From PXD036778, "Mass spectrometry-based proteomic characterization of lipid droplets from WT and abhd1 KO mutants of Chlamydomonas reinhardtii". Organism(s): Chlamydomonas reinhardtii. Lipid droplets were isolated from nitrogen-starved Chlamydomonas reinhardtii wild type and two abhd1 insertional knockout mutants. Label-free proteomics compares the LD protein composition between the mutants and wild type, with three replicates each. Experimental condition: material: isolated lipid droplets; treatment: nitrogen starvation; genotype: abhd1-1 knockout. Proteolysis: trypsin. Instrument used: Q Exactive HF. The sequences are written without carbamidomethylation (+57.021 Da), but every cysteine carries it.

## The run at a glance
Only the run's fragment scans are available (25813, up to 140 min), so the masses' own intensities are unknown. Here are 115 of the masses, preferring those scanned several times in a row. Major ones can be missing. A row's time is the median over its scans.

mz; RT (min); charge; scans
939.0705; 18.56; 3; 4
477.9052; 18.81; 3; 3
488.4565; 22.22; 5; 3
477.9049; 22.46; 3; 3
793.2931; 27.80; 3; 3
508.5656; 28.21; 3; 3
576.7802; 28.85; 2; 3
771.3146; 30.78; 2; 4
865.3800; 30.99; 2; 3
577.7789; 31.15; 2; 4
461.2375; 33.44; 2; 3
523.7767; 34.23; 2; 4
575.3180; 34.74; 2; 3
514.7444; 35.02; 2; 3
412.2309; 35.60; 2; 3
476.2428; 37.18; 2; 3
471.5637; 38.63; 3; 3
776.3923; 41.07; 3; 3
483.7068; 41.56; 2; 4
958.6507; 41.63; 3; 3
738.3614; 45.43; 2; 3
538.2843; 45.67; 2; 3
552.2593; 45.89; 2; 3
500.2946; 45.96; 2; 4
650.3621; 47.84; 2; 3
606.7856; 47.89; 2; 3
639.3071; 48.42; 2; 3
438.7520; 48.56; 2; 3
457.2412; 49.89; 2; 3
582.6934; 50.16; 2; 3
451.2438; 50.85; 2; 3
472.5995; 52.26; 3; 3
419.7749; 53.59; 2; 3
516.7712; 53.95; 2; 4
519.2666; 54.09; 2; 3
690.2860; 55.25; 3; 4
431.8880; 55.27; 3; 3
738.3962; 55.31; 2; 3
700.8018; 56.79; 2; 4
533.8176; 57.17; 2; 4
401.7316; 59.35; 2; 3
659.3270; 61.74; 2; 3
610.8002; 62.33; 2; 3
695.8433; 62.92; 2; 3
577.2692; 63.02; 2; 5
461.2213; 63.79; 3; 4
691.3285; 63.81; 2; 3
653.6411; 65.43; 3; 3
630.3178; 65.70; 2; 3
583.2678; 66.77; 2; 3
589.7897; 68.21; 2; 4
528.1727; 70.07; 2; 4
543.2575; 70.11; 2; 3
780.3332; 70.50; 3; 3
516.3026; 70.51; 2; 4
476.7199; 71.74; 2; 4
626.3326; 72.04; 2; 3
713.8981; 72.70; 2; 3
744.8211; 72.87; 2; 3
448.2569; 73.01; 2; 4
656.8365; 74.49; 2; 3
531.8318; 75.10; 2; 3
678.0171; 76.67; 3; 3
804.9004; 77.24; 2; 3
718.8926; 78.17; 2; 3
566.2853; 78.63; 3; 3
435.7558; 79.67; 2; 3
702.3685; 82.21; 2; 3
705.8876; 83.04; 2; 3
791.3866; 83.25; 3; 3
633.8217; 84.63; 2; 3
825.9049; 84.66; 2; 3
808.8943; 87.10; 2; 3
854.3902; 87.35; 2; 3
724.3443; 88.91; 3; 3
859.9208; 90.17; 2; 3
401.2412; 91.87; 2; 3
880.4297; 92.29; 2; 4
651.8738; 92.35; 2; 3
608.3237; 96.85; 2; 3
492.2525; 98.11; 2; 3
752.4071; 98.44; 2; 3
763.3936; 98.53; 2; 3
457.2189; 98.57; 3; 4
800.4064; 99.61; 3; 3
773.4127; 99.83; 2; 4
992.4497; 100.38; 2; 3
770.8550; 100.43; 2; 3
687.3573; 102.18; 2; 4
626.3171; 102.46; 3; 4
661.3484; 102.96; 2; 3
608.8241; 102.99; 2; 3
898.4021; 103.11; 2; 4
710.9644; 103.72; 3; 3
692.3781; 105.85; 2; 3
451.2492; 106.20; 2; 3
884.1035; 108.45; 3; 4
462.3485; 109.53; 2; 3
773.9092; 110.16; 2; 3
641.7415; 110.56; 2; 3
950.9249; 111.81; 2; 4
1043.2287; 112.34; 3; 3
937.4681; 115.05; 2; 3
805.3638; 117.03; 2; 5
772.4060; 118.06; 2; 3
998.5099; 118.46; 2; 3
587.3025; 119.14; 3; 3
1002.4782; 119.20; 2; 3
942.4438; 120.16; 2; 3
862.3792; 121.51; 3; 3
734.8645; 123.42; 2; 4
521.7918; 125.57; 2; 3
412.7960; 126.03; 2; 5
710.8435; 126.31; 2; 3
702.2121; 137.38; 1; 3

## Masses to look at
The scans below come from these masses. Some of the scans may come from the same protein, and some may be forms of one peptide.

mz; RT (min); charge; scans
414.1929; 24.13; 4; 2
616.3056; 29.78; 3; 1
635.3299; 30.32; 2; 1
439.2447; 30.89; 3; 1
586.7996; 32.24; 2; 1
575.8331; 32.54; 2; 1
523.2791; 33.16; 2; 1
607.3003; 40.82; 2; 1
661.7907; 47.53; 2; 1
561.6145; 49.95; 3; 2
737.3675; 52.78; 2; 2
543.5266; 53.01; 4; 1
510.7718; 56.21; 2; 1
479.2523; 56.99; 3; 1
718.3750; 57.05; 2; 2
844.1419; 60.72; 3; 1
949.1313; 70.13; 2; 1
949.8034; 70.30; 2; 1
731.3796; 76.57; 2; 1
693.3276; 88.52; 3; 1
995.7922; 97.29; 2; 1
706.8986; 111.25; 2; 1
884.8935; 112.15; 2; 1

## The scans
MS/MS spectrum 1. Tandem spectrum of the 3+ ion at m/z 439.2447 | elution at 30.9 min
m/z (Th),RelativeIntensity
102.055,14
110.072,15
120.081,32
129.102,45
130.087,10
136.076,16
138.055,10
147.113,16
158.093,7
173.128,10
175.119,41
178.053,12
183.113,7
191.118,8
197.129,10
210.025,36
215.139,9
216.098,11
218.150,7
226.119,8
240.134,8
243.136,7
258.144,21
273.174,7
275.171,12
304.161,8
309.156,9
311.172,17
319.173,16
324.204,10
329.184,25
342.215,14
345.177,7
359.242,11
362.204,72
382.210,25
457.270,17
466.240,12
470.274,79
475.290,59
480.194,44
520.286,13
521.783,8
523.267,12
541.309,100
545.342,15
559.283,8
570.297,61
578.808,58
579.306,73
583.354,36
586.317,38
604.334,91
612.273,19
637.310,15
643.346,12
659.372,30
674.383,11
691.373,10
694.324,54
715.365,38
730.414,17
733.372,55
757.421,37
Proposed peptide: AAKAQLEELSQK
Match probability: 99%
Source protein: 3-dehydrosphinganine reductase (CHLRE_17g702750v5, A0A2K3CP34)
Annotation:
ion	m/z
y1	147.113
y2	275.171
y3	362.204
y4	475.290
y5	604.334
y6	733.372
b4	342.215
b5	470.274
b6	583.354
y1-H2O	129.102
y1-NH3	130.087
y2-NH3	258.144
y3-NH3	345.177
y4-H2O	457.270
y5-H2O	586.317
y6-H2O	715.365
y10-NH3^2	578.808
b4-H2O	324.204
int(LSQ-H2O)	311.172
int(LSQ)	329.184
imm. E	102.055
y10-NH3^2 isotope	579.306

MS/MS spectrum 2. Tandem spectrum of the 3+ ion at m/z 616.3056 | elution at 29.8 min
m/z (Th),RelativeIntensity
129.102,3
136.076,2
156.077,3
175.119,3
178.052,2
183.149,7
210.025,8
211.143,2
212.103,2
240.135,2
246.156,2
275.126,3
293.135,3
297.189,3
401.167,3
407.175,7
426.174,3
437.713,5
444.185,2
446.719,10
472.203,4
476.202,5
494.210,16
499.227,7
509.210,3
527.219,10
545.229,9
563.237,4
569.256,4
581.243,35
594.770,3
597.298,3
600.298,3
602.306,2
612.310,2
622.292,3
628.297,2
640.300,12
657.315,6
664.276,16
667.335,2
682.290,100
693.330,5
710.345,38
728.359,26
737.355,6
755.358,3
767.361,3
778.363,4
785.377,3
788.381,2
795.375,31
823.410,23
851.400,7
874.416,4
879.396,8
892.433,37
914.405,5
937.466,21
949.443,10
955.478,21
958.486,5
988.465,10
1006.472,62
Proposed peptide: QKAEEAAIGGPITSSGGHH
Match probability: 99%
Source protein: Uncharacterized protein (CHLRE_03g206450v5, A0A2K3DYZ8)
Annotation:
ion	m/z
y1	156.077
y2	293.135
y4	407.175
y5	494.210
y6	581.243
y7	682.290
y8	795.375
y9	892.433
y9^2	446.719
y10	949.443
y11	1006.472
b6	657.315
b7	728.359
b10	955.478
y2-H2O	275.126
y5-H2O	476.202
y6-H2O	563.237
y7-H2O	664.276
y9-H2O	874.416
y9-H2O^2	437.713
y11-H2O	988.465
b2-NH3	240.135
b5-NH3	569.256
b6-NH3	640.300
b7-H2O	710.345
b10-H2O	937.466
int(PI-CO)	183.149
int(PI)	211.143
int(GGP)	212.103
int(AEEA)	401.167

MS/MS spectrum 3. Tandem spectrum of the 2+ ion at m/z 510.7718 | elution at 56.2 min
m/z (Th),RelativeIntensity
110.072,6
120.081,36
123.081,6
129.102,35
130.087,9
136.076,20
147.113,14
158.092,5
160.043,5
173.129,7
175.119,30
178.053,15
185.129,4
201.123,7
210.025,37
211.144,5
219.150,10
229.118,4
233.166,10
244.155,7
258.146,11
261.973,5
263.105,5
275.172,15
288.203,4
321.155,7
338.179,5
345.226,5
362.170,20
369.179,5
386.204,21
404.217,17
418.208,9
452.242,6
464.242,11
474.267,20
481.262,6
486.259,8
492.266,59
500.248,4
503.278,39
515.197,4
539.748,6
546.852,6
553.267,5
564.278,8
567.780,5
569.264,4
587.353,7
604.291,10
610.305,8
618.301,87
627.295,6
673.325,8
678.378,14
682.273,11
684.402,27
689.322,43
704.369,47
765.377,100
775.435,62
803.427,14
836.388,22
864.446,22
Proposed peptide: GVVFDVEQK
Match probability: 99%
Source protein: Uncharacterized protein (CHLRE_02g092350v5, A8I9D0)
Annotation:
ion	m/z
y1	147.113
y2	275.172
y3	404.217
y4	503.278
y5	618.301
y6	765.377
y7	864.446
y1-NH3	130.087
y2-NH3	258.146
y3-H2O	386.204
y4-NH3	486.259
b5-H2O	500.248
a2	129.102
int(VFD)	362.170
imm. F	120.081

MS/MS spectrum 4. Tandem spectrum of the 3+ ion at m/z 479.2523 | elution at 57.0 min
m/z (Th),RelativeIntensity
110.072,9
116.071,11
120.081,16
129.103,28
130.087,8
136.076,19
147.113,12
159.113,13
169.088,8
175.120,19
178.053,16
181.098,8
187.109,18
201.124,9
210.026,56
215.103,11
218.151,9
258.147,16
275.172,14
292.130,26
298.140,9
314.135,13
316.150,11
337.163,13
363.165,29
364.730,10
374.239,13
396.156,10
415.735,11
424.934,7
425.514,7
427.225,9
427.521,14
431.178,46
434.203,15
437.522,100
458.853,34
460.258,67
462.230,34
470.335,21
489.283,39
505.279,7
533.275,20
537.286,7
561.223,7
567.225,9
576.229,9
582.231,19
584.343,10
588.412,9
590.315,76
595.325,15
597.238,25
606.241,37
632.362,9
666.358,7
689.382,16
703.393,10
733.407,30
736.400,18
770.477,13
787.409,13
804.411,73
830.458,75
Proposed peptide: VAYQAVDVTDVQK
Match probability: 99%
Source protein: 3-dehydrosphinganine reductase (CHLRE_17g702750v5, A0A2K3CP34)
Annotation:
ion	m/z
y1	147.113
y2	275.172
y3	374.239
y5	590.315
y6	689.382
y7	804.411
b4	462.230
b5	533.275
y1-H2O	129.103
y1-NH3	130.087
y2-NH3	258.147
a5	505.279
int(DVT-H2O)	298.140
int(DVT)	316.150
int(AYQ)	363.165
int(DVTD)	431.178
int(AYQA)	434.203
imm. Y	136.076

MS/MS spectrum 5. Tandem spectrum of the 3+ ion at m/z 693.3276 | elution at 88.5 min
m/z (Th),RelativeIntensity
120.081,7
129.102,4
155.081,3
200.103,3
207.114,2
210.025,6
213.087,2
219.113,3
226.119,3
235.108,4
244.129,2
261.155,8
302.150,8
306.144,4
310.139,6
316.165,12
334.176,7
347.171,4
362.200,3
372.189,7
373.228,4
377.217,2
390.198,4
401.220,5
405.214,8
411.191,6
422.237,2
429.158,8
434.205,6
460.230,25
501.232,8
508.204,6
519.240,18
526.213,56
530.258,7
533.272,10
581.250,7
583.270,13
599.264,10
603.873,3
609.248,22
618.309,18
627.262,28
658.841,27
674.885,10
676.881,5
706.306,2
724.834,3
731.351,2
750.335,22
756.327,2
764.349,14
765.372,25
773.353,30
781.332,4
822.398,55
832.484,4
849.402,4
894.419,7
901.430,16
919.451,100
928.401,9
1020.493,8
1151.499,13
Proposed peptide: VSFAQPPDTDTPGFVEENK
Match probability: 99%
Source protein: 3-dehydrosphinganine reductase (CHLRE_17g702750v5, A0A2K3CP34)
Annotation:
ion	m/z
y2	261.155
y3	390.198
y4	519.240
y5	618.309
y6	765.372
y7	822.398
y8	919.451
y8^2	460.230
y9	1020.493
y13^2	724.834
y14^2	773.353
b3	334.176
b4	405.214
b5	533.272
y1-H2O	129.102
y2-NH3	244.129
y3-H2O	372.189
y4-H2O	501.232
y14-H2O^2	764.349
b3-H2O	316.165
a4	377.217
int(PG)	155.081
int(AQ)	200.103
int(SF-CO)	207.114
int(PD)	213.087
int(FA)	219.113
int(QP)	226.119
int(SF)	235.108
int(PGF)	302.150
int(SFA)	306.144
int(PPD)	310.139
int(FAQ)	347.171
int(PGFV)	401.220
int(PDTD)	429.158
int(SFAQ)	434.205
int(PPDTD)	526.213
int(PGFVE)	530.258
int(PPDTDT)	627.262
imm. F	120.081

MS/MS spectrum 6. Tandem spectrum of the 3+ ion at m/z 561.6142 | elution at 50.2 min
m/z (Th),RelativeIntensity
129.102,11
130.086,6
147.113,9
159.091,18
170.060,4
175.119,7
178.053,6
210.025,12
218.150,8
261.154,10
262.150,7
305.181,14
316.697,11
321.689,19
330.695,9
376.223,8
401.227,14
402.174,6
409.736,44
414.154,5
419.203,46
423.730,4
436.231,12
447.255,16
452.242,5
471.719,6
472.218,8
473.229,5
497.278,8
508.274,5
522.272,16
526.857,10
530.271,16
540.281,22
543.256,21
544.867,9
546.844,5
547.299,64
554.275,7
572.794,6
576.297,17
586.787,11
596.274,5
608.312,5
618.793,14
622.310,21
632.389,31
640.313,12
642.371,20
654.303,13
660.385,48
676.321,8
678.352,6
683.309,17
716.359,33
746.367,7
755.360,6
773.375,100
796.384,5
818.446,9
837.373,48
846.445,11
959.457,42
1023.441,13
Proposed peptide: RFDKLWGGM(ox)EAASAK
Match probability: 99%
Source protein: 3-dehydrosphinganine reductase (CHLRE_17g702750v5, A0A2K3CP34)
Annotation:
ion	m/z
y1	147.113
y2	218.150
y3	305.181
y4	376.223
y5	447.255
y6	576.297
y9	837.373
y10	1023.441
b3	419.203
b4	547.299
b5	660.385
b5^2	330.695
b6^2	423.730
b7^2	452.242
b9^2	554.275
b10^2	618.793
b11^2	654.303
y1-H2O	129.102
y1-NH3	130.086
y8-CH4SO	716.359
y9-CH4SO	773.375
y10-CH4SO	959.457
y14-NH3^2	755.360
b3-NH3	402.174
b4-NH3	530.271
b5-H2O	642.371
b5-H2O^2	321.689
a5	632.389
parent-CH4SO^3	540.281
imm. W	159.091

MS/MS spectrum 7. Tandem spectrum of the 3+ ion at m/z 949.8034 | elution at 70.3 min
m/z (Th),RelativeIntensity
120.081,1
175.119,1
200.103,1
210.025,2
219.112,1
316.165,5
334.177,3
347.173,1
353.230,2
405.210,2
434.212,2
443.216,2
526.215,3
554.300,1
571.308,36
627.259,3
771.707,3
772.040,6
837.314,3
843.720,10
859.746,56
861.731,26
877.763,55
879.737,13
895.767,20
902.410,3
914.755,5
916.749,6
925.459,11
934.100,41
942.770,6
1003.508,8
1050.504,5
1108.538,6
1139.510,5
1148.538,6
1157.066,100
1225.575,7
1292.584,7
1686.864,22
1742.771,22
Proposed peptide: VSFAQPPDTDTPGFVEENKSKPPETK picked at isotope +2
Match probability: 60%
Source protein: 3-dehydrosphinganine reductase (CHLRE_17g702750v5, A0A2K3CP34), if the peptide is right
Annotation:
ion	m/z
y5	571.308
y15	1686.864
y20^2	1108.538
y21^2	1157.066
b3	334.177
b4	405.210
y21-NH3^2	1148.538
b3-H2O	316.165
int(FAQ)	347.173
int(PPDTD)	526.215
int(PPDTDT)	627.259
imm. F	120.081

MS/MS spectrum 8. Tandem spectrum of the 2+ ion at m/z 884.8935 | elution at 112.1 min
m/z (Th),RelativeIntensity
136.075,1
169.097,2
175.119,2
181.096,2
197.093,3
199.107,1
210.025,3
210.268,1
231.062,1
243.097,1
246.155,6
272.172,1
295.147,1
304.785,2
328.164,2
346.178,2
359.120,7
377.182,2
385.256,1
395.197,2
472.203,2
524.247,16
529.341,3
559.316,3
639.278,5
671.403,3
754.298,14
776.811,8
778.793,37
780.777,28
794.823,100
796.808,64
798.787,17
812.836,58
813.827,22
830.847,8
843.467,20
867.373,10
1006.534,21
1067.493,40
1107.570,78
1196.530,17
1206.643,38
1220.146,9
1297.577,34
Proposed peptide: DDQLTESLLDDYDAR
Match probability: 99%
Source protein: ELMO domain-containing protein (CHLRE_12g557252v5, A0A2K3D5R4)
Annotation:
ion	m/z
y1	175.119
y2	246.155
y4	524.247
y5	639.278
y6	754.298
y7	867.373
y9	1067.493
y10	1196.530
y11	1297.577
b2	231.062
b3	359.120
b4	472.203
imm. Y	136.075

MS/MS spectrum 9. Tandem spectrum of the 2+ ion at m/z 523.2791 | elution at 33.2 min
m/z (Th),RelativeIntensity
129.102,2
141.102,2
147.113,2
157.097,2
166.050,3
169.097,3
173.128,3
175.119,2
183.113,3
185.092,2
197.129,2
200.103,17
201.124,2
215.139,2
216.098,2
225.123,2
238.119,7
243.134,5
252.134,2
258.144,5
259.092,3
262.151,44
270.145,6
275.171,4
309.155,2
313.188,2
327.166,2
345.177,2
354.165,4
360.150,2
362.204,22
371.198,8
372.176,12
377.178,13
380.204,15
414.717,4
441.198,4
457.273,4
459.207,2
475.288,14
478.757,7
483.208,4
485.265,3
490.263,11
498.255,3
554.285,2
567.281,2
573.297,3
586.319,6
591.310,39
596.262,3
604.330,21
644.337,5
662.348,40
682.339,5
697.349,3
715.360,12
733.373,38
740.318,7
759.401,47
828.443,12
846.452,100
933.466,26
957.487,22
Relative to scan 1, the neutral mass is about 270.17 Da lighter. Shared peaks include scan 1's y1, y2, y3, y4, y5 and y6. Shifted by that mass: that scan's b5 to 200.103 (b2 here), b6 to 313.188 (b3 here).
Proposed peptide: AQLEELSQK
Match probability: 99%
Source protein: 3-dehydrosphinganine reductase (CHLRE_17g702750v5, A0A2K3CP34)
Annotation:
ion	m/z
y1	147.113
y2	275.171
y3	362.204
y4	475.288
y5	604.330
y6	733.373
y7	846.452
b2	200.103
b3	313.188
y1-H2O	129.102
y2-NH3	258.144
y3-NH3	345.177
y4-H2O	457.273
y5-H2O	586.319
y6-H2O	715.360
y7-H2O	828.443
y8-NH3	957.487
y8-H2O^2	478.757
int(LS-CO)	173.128
int(LS-H2O)	183.113
int(LS)	201.124
int(LE-CO)	215.139
int(SQ)	216.098
int(LE-H2O)	225.123
int(LE)	243.134
int(EE)	259.092
int(LEE-H2O)	354.165
int(LEE)	372.176
int(EELS)	459.207

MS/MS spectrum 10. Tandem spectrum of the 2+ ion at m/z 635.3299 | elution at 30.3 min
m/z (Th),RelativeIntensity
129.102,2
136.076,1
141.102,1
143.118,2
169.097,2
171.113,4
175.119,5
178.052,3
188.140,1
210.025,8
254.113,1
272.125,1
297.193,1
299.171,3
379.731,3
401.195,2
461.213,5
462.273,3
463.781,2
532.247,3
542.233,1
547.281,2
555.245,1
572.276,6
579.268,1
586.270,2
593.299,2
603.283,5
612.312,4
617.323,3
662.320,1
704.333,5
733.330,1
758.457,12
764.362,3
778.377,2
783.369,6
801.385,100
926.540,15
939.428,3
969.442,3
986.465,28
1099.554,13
Proposed peptide: AVLGQPTAAGGGDR
Match probability: 99%
Source protein: U-box domain-containing protein (CHLRE_10g444100v5, A0A2K3DAP7)
Annotation:
ion	m/z
y1	175.119
y5	461.213
y6	532.247
y7	603.283
y8	704.333
y9	801.385
y9^2	401.195
y11	986.465
y12	1099.554
b2	171.113
y9-H2O	783.369
y11-NH3	969.442
a2	143.118
int(LGQ)	299.171

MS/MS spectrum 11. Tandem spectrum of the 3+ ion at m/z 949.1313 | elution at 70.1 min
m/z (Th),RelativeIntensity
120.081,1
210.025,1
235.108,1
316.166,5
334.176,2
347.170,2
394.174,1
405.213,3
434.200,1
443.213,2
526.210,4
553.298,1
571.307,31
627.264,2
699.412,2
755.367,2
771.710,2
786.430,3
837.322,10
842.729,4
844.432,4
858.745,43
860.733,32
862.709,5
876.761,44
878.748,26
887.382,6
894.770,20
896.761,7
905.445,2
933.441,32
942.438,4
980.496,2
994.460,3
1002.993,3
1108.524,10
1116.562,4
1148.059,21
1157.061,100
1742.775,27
Compared with scan 5, the neutral mass is about 767.41 Da heavier. The peaks in common include that scan's b3 and b4. Moved by the same mass, divided by the ion's charge: scan 5's y13^2 to 1108.524 (y20^2 here), y14^2 to 1157.061 (y21^2 here).
Proposed peptide: VSFAQPPDTDTPGFVEENKSKPPETK
Match probability: 90%
Source protein: 3-dehydrosphinganine reductase (CHLRE_17g702750v5, A0A2K3CP34)
Annotation:
ion	m/z
y5	571.307
y6	699.412
y7	786.430
y20^2	1108.524
y21^2	1157.061
b3	334.176
b4	405.213
y5-H2O	553.298
y21-H2O^2	1148.059
b3-H2O	316.166
int(FAQ)	347.170
int(SFAQ)	434.200
int(PPDTD)	526.210
int(PPDTDT)	627.264
imm. F	120.081

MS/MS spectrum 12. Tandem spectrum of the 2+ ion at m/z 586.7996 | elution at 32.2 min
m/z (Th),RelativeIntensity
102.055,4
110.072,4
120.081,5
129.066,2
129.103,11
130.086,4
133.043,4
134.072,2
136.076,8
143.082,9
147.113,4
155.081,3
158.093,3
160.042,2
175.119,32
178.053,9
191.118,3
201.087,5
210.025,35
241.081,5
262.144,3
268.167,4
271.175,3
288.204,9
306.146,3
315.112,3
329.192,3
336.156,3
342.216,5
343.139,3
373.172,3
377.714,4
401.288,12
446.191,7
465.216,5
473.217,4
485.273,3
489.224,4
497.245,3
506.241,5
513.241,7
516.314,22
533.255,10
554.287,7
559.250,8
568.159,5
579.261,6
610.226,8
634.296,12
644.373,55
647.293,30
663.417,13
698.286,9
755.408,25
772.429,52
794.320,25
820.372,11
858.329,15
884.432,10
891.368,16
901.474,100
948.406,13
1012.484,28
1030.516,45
Proposed peptide: AAEEQQDIIR
Match probability: 99%
Source protein: Uncharacterized protein (CHLRE_02g092350v5, A8I9D0)
Annotation:
ion	m/z
y1	175.119
y2	288.204
y3	401.288
y4	516.314
y5	644.373
y6	772.429
y7	901.474
y8	1030.516
b2	143.082
y1-NH3	158.093
y2-NH3	271.175
y6-NH3	755.408
y6-H2O^2	377.714
int(AE)	201.087
imm. E	102.055

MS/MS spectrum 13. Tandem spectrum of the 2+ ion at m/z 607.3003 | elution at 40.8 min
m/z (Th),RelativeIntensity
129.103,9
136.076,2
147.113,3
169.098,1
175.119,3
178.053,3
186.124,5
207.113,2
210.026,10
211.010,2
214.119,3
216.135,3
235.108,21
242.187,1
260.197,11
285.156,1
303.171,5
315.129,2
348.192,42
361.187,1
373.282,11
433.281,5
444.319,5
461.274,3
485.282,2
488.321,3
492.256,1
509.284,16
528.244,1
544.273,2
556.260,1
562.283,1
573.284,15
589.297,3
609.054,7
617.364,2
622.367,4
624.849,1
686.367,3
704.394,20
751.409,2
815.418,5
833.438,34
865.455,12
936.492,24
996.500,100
Proposed peptide: NVANEIPGM(ox)PR
Match probability: 70%
Source protein: SEC7 domain-containing protein (CHLRE_09g390319v5, A0A2K3DE29), if the peptide is right
Annotation:
ion	m/z
y1	175.119
y5	573.284
y6	686.367
y7	815.418
b2	214.119
b3	285.156
b5	528.244
y5-CH4SO	509.284
y5-NH3	556.260
y6-CH4SO	622.367
y7-CH4SO	751.409
y8-CH4SO	865.455
y9-CH4SO	936.492
a2	186.124
Looks chimeric with: SKYESELSLR, charge 2, m/z 606.32; its peaks: b2 216.135, y4 488.321, y5 617.364, y6 704.394, y7 833.438, y8 996.500

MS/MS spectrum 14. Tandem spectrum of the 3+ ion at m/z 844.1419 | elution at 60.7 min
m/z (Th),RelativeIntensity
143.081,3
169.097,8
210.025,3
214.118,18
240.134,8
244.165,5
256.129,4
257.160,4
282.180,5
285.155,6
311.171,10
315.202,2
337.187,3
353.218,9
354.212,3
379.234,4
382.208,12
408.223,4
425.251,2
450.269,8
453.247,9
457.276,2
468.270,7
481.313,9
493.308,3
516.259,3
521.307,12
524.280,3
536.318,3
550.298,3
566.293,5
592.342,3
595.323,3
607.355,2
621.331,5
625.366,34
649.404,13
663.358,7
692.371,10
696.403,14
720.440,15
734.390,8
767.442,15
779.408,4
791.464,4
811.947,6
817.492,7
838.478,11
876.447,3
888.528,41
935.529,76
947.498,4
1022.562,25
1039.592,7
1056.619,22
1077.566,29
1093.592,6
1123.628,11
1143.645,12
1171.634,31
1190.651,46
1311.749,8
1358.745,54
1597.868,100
Proposed peptide: AAAAPAPLAAKPAAPAPASPAAAPAAAAPK
Match probability: 99%
Source protein: Uncharacterized protein (CHLRE_03g167101v5, A0A2K3DWT3)
Annotation:
ion	m/z
y2	244.165
y3	315.202
y5	457.276
y7	625.366
y8	696.403
y9	767.442
y10	838.478
y11	935.529
y11^2	468.270
y12	1022.562
y13	1093.592
y14	1190.651
y16	1358.745
y19	1597.868
y24^2	1039.592
y26^2	1123.628
b2	143.081
b3	214.118
b4	285.155
b5	382.208
b6	453.247
b7	550.298
a4	257.160
a5	354.212
a6	425.251
int(AP)	169.097
int(AAP)	240.134
int(PAS)	256.129
int(APL)	282.180
int(AAAP)	311.171
int(APAP)	337.187
int(APLA)	353.218
int(PAPL)	379.234
int(PAAPA)	408.223
int(PAPLA)	450.269
int(PLAAK)	481.313
int(PAPLAA)	521.307

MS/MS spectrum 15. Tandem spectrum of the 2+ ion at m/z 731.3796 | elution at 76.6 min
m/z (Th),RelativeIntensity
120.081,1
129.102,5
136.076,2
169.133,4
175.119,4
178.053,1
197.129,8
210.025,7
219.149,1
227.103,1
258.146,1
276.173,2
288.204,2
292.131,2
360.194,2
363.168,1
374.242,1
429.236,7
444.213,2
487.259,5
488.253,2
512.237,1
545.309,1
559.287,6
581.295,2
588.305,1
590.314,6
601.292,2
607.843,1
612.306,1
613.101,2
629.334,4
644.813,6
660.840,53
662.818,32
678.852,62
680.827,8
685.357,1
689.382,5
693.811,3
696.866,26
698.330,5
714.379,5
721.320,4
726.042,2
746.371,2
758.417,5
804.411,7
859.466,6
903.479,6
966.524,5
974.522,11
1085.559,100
Relative to scan 4, the neutral mass is about 26.01 Da heavier. Shared peaks include scan 4's y3, y5, y6 and y7. Shifted by that mass: that scan's b5 to 559.287.
Proposed peptide: (+26)-VAYQAVDVTDVQK
Match probability: 90%
Source protein: 3-dehydrosphinganine reductase (CHLRE_17g702750v5, A0A2K3CP34)
Annotation:
ion	m/z
y3	374.242
y5	590.314
y6	689.382
y7	804.411
y8	903.479
y9	974.522
b2	197.129
b3	360.194
b4	488.253
b5	559.287
y1-H2O	129.102
y2-NH3	258.146
y10-NH3	1085.559
a2	169.133
int(AYQ)	363.168
imm. Y	136.076

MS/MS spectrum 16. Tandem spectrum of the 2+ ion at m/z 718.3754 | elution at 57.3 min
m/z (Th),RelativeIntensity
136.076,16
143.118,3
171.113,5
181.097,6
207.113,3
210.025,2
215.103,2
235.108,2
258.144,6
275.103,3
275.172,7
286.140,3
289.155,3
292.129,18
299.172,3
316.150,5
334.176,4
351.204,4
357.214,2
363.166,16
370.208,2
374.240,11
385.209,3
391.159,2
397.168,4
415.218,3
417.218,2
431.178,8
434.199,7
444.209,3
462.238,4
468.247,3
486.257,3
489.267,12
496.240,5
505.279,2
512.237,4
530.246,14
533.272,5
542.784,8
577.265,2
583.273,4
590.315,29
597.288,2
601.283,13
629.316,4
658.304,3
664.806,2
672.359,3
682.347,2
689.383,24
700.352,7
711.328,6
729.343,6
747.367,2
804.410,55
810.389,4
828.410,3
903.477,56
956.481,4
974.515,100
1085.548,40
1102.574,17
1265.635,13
The same neutral mass as scan 4, in a different charge state and at about the same time. Shared peaks include that scan's b4, b5, y2, y3, y5, y6 and y7.
Proposed peptide: VAYQAVDVTDVQK
Match probability: 99%
Source protein: 3-dehydrosphinganine reductase (CHLRE_17g702750v5, A0A2K3CP34)
Annotation:
ion	m/z
y2	275.172
y3	374.240
y4	489.267
y5	590.315
y6	689.383
y7	804.410
y8	903.477
y9	974.515
y10	1102.574
y11	1265.635
b2	171.113
b3	334.176
b4	462.238
b5	533.272
b7	747.367
y2-NH3	258.144
y3-NH3	357.214
y6-NH3	672.359
y10-NH3	1085.548
y10-H2O^2	542.784
a2	143.118
a5	505.279
int(AY-CO)	207.113
int(VD)	215.103
int(AY)	235.108
int(AVD)	286.140
int(YQ)	292.129
int(QAV)	299.172
int(DVT)	316.150
int(AYQ)	363.166
int(AVDV)	385.209
int(VDVT)	415.218
int(DVTD)	431.178
int(TDVQ)	444.209
imm. Y	136.076

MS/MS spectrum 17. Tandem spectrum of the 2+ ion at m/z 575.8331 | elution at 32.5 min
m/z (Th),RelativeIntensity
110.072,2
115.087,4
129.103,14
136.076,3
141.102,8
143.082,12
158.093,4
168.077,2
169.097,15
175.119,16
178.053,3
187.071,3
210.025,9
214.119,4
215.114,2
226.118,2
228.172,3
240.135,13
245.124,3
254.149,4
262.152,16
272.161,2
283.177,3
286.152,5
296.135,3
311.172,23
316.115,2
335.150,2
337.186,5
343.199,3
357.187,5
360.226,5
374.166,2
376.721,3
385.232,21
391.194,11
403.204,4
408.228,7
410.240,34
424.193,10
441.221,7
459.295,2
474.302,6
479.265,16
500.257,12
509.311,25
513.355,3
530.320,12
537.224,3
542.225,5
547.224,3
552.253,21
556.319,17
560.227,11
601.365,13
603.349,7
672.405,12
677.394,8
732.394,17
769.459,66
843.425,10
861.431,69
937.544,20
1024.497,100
Proposed peptide: AAAPAPAAAVVKN
Match probability: 99%
Source protein: Uncharacterized protein (CHLRE_03g167101v5, A0A2K3DWT3)
Annotation:
ion	m/z
y3	360.226
y4	459.295
y6	601.365
y7	672.405
y8	769.459
y8^2	385.232
y10	937.544
b2	143.082
b3	214.119
b4	311.172
b6	479.265
y3-NH3	343.199
y8-NH3^2	376.721
a2	115.087
a4	283.177
int(AAP)	240.135
int(APAP)	337.186
int(PAPAA)	408.228
int(PAAAV)	410.240
int(PAAAVV)	509.311

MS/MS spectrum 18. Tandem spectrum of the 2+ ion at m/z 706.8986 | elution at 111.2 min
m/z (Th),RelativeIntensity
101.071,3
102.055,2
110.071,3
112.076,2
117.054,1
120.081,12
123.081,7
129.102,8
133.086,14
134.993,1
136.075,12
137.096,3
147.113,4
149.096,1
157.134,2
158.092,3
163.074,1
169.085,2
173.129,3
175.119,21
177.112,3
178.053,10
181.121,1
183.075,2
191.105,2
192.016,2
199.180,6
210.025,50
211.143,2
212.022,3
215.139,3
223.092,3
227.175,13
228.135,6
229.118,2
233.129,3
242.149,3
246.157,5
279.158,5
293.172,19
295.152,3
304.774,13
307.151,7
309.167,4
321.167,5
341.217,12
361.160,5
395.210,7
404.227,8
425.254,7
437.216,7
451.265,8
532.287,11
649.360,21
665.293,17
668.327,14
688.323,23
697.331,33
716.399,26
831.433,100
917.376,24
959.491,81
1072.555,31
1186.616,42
Proposed peptide: ILNLQDALQSAAR
Match probability: 99%
Source protein: Uncharacterized protein (CHLRE_08g358600v5, A0A2K3DGD7)
Annotation:
ion	m/z
y1	175.119
y2	246.157
y4	404.227
y5	532.287
y7	716.399
y8	831.433
y9	959.491
y11	1186.616
b2	227.175
b3	341.217
y1-NH3	158.092
a2	199.180
int(LN)	228.135
int(LQ)	242.149
imm. Q	101.071

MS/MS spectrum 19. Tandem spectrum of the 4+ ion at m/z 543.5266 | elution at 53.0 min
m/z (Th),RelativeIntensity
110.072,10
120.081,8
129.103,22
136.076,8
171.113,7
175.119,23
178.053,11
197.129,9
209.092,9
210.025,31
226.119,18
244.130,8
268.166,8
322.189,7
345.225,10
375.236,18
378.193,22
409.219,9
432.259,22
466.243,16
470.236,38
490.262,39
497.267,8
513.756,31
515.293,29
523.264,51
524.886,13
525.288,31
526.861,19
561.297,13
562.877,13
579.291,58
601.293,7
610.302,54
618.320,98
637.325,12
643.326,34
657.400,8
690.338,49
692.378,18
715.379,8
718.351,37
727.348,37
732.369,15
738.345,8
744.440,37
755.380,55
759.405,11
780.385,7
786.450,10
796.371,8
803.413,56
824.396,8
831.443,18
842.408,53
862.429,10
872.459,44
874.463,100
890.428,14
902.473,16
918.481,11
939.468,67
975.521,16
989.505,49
Proposed peptide: DKVAERFDIASPSHQDSLR
Match probability: 98%
Source protein: ELMO domain-containing protein (CHLRE_12g557252v5, A0A2K3D5R4)
Annotation:
ion	m/z
y1	175.119
y3	375.236
y4	490.262
y5	618.320
y6	755.380
y6^2	378.193
y7	842.408
y8	939.468
y8^2	470.236
y9^2	513.756
y16^3	610.302
y17^3	643.326
b2	244.130
y5-NH3	601.293
y6-NH3	738.345
y7-H2O	824.396
b2-H2O	226.119
b16-NH3^2	890.428
imm. H	110.072
imm. F	120.081

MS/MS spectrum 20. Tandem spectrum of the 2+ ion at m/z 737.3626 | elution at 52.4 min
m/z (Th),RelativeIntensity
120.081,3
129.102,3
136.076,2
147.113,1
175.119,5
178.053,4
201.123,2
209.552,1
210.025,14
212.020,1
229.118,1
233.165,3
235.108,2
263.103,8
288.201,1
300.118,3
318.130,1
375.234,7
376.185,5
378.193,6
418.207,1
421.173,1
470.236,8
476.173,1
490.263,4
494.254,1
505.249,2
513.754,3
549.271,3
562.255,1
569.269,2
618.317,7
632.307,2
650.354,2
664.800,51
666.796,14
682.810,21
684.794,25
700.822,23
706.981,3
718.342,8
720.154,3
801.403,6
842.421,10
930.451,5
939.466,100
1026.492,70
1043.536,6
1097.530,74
Proposed peptide: FDIASPSHQDSLR picked at isotope +1
Match probability: 99%
Source protein: ELMO domain-containing protein (CHLRE_12g557252v5, A0A2K3D5R4)
Annotation:
ion	m/z
y1	175.119
y2	288.201
y3	375.234
y4	490.263
y5	618.317
y6^2	378.193
y7	842.421
y8	939.466
y8^2	470.236
y9	1026.492
y9^2	513.754
y10	1097.530
y10^2	549.271
b2	263.103
b3	376.185
b7	718.342
a2	235.108
int(SL)	201.123
int(DI)	229.118
imm. F	120.081

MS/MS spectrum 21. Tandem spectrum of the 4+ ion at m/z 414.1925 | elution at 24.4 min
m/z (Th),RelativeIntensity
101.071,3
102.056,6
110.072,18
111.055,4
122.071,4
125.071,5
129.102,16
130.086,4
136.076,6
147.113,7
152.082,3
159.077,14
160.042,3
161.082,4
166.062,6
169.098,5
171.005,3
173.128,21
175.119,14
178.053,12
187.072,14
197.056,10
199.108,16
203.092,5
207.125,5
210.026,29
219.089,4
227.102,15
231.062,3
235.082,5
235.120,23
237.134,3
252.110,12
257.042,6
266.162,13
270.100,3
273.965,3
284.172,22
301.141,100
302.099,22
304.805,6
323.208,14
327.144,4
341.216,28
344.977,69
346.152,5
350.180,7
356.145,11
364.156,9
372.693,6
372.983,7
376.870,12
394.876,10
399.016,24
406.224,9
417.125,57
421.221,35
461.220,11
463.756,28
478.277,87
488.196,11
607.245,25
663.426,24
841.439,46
Proposed peptide: DADDVAPEPHEPPHK
Match probability: 99%
Source protein: ELMO domain-containing protein (CHLRE_12g557252v5, A0A2K3D5R4)
Annotation:
ion	m/z
y1	147.113
y2	284.172
y4	478.277
y6^2	372.693
y7	841.439
y7^2	421.221
b2	187.072
b3	302.099
b4	417.125
y1-H2O	129.102
y1-NH3	130.086
y2-H2O	266.162
a2	159.077
imm. E	102.056
imm. H	110.072

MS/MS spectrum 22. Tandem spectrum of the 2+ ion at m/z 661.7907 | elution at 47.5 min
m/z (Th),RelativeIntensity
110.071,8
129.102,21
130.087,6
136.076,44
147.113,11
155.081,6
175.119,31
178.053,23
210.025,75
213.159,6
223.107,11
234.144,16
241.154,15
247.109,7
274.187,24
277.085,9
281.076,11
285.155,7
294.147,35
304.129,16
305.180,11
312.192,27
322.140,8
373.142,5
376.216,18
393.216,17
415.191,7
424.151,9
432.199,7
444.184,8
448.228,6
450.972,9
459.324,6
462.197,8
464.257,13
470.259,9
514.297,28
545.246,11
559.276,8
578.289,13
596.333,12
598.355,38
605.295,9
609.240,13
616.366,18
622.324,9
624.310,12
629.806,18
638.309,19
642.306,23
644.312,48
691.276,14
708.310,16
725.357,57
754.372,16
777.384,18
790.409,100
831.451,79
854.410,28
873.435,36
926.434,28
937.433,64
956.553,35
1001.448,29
Proposed peptide: ASYM(ox)EFNAVM(ox)K
Match probability: 99%
Source protein: ELMO domain-containing protein (CHLRE_12g557252v5, A0A2K3D5R4)
Annotation:
ion	m/z
y1	147.113
y2	294.147
y3	393.216
y4	464.257
y5	578.289
y6	725.357
y7	854.410
y8	1001.448
b3	322.140
y1-H2O	129.102
y1-NH3	130.087
y5-CH4SO	514.297
y7-CH4SO	790.409
b3-H2O	304.129
int(NAV)	285.155
int(M(ox)EF)	424.151
int(EFNA)	462.197
imm. Y	136.076

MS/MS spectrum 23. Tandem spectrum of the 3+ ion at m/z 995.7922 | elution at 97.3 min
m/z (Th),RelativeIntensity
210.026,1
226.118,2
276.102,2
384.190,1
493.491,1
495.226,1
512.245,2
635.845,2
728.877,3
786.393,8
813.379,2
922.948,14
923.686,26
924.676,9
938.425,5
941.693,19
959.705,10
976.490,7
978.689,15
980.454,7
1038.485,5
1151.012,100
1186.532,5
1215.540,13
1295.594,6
Proposed peptide: ATPQGTGAPEDDTGDDADLAAAAAAAEREAR picked at isotope +1
Match probability: 60%
Source protein: SEC7 domain-containing protein (CHLRE_09g390319v5, A0A2K3DE29), if the peptide is right
Annotation:
ion	m/z
y13^2	635.845
y15^2	728.877
y16^2	786.393
y19^2	922.948
y20^2	980.454
y23^2	1151.012
y24^2	1186.532
int(PQ)	226.118
int(TPQG)	384.190
int(PQGTGA)	512.245

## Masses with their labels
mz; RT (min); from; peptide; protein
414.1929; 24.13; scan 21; DADDVAPEPHEPPHK; ELMO domain-containing protein (A0A2K3D5R4)
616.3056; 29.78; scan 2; QKAEEAAIGGPITSSGGHH; Uncharacterized protein (A0A2K3DYZ8)
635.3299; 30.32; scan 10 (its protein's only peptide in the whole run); AVLGQPTAAGGGDR; U-box domain-containing protein (A0A2K3DAP7) (rests on one peptide)
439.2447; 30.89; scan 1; AAKAQLEELSQK; 3-dehydrosphinganine reductase (A0A2K3CP34)
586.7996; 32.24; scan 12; AAEEQQDIIR; Uncharacterized protein (A8I9D0)
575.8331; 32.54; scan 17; AAAPAPAAAVVKN; Uncharacterized protein (A0A2K3DWT3)
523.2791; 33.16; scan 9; AQLEELSQK; 3-dehydrosphinganine reductase (A0A2K3CP34)
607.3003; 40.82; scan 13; NVANEIPGM(ox)PR (uncertain); SEC7 domain-containing protein (A0A2K3DE29), if the peptide is right
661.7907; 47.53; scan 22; ASYM(ox)EFNAVM(ox)K; ELMO domain-containing protein (A0A2K3D5R4)
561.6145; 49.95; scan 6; RFDKLWGGM(ox)EAASAK; 3-dehydrosphinganine reductase (A0A2K3CP34)
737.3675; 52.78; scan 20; FDIASPSHQDSLR picked at isotope +1; ELMO domain-containing protein (A0A2K3D5R4)
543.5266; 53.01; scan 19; DKVAERFDIASPSHQDSLR; ELMO domain-containing protein (A0A2K3D5R4)
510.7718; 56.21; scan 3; GVVFDVEQK; Uncharacterized protein (A8I9D0)
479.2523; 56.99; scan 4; VAYQAVDVTDVQK; 3-dehydrosphinganine reductase (A0A2K3CP34)
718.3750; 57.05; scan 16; VAYQAVDVTDVQK; 3-dehydrosphinganine reductase (A0A2K3CP34)
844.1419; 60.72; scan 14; AAAAPAPLAAKPAAPAPASPAAAPAAAAPK; Uncharacterized protein (A0A2K3DWT3)
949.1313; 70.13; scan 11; VSFAQPPDTDTPGFVEENKSKPPETK; 3-dehydrosphinganine reductase (A0A2K3CP34)
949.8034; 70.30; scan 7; VSFAQPPDTDTPGFVEENKSKPPETK picked at isotope +2 (uncertain); 3-dehydrosphinganine reductase (A0A2K3CP34), if the peptide is right
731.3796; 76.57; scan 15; (+26)-VAYQAVDVTDVQK; 3-dehydrosphinganine reductase (A0A2K3CP34)
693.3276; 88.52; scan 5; VSFAQPPDTDTPGFVEENK; 3-dehydrosphinganine reductase (A0A2K3CP34)
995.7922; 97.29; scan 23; ATPQGTGAPEDDTGDDADLAAAAAAAEREAR picked at isotope +1 (uncertain); SEC7 domain-containing protein (A0A2K3DE29), if the peptide is right
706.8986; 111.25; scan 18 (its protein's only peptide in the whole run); ILNLQDALQSAAR; Uncharacterized protein (A0A2K3DGD7) (rests on one peptide)
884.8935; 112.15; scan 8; DDQLTESLLDDYDAR; ELMO domain-containing protein (A0A2K3D5R4)

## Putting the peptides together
- Scans 1, 4, 5, 6, 9, 11, 15 and 16: 6 peptides of 3-dehydrosphinganine reductase (CHLRE_17g702750v5, A0A2K3CP34). These scans cover residues 49-60, 67-79, 190-215 and 302-316 of its 340 residues. Scan 7 may belong here too.
- Scans 3 and 12: 2 peptides of Uncharacterized protein (CHLRE_02g092350v5, A8I9D0). These scans cover residues 128-136 and 325-334 of its 495 residues.
- Scans 8, 19, 20, 21 and 22: 5 peptides of ELMO domain-containing protein (CHLRE_12g557252v5, A0A2K3D5R4). These scans cover residues 12-41, 116-134 and 291-301 of its 336 residues.
- Scans 14 and 17: 2 peptides of Uncharacterized protein (CHLRE_03g167101v5, A0A2K3DWT3). These scans cover residues 43-55 and 256-285 of its 519 residues.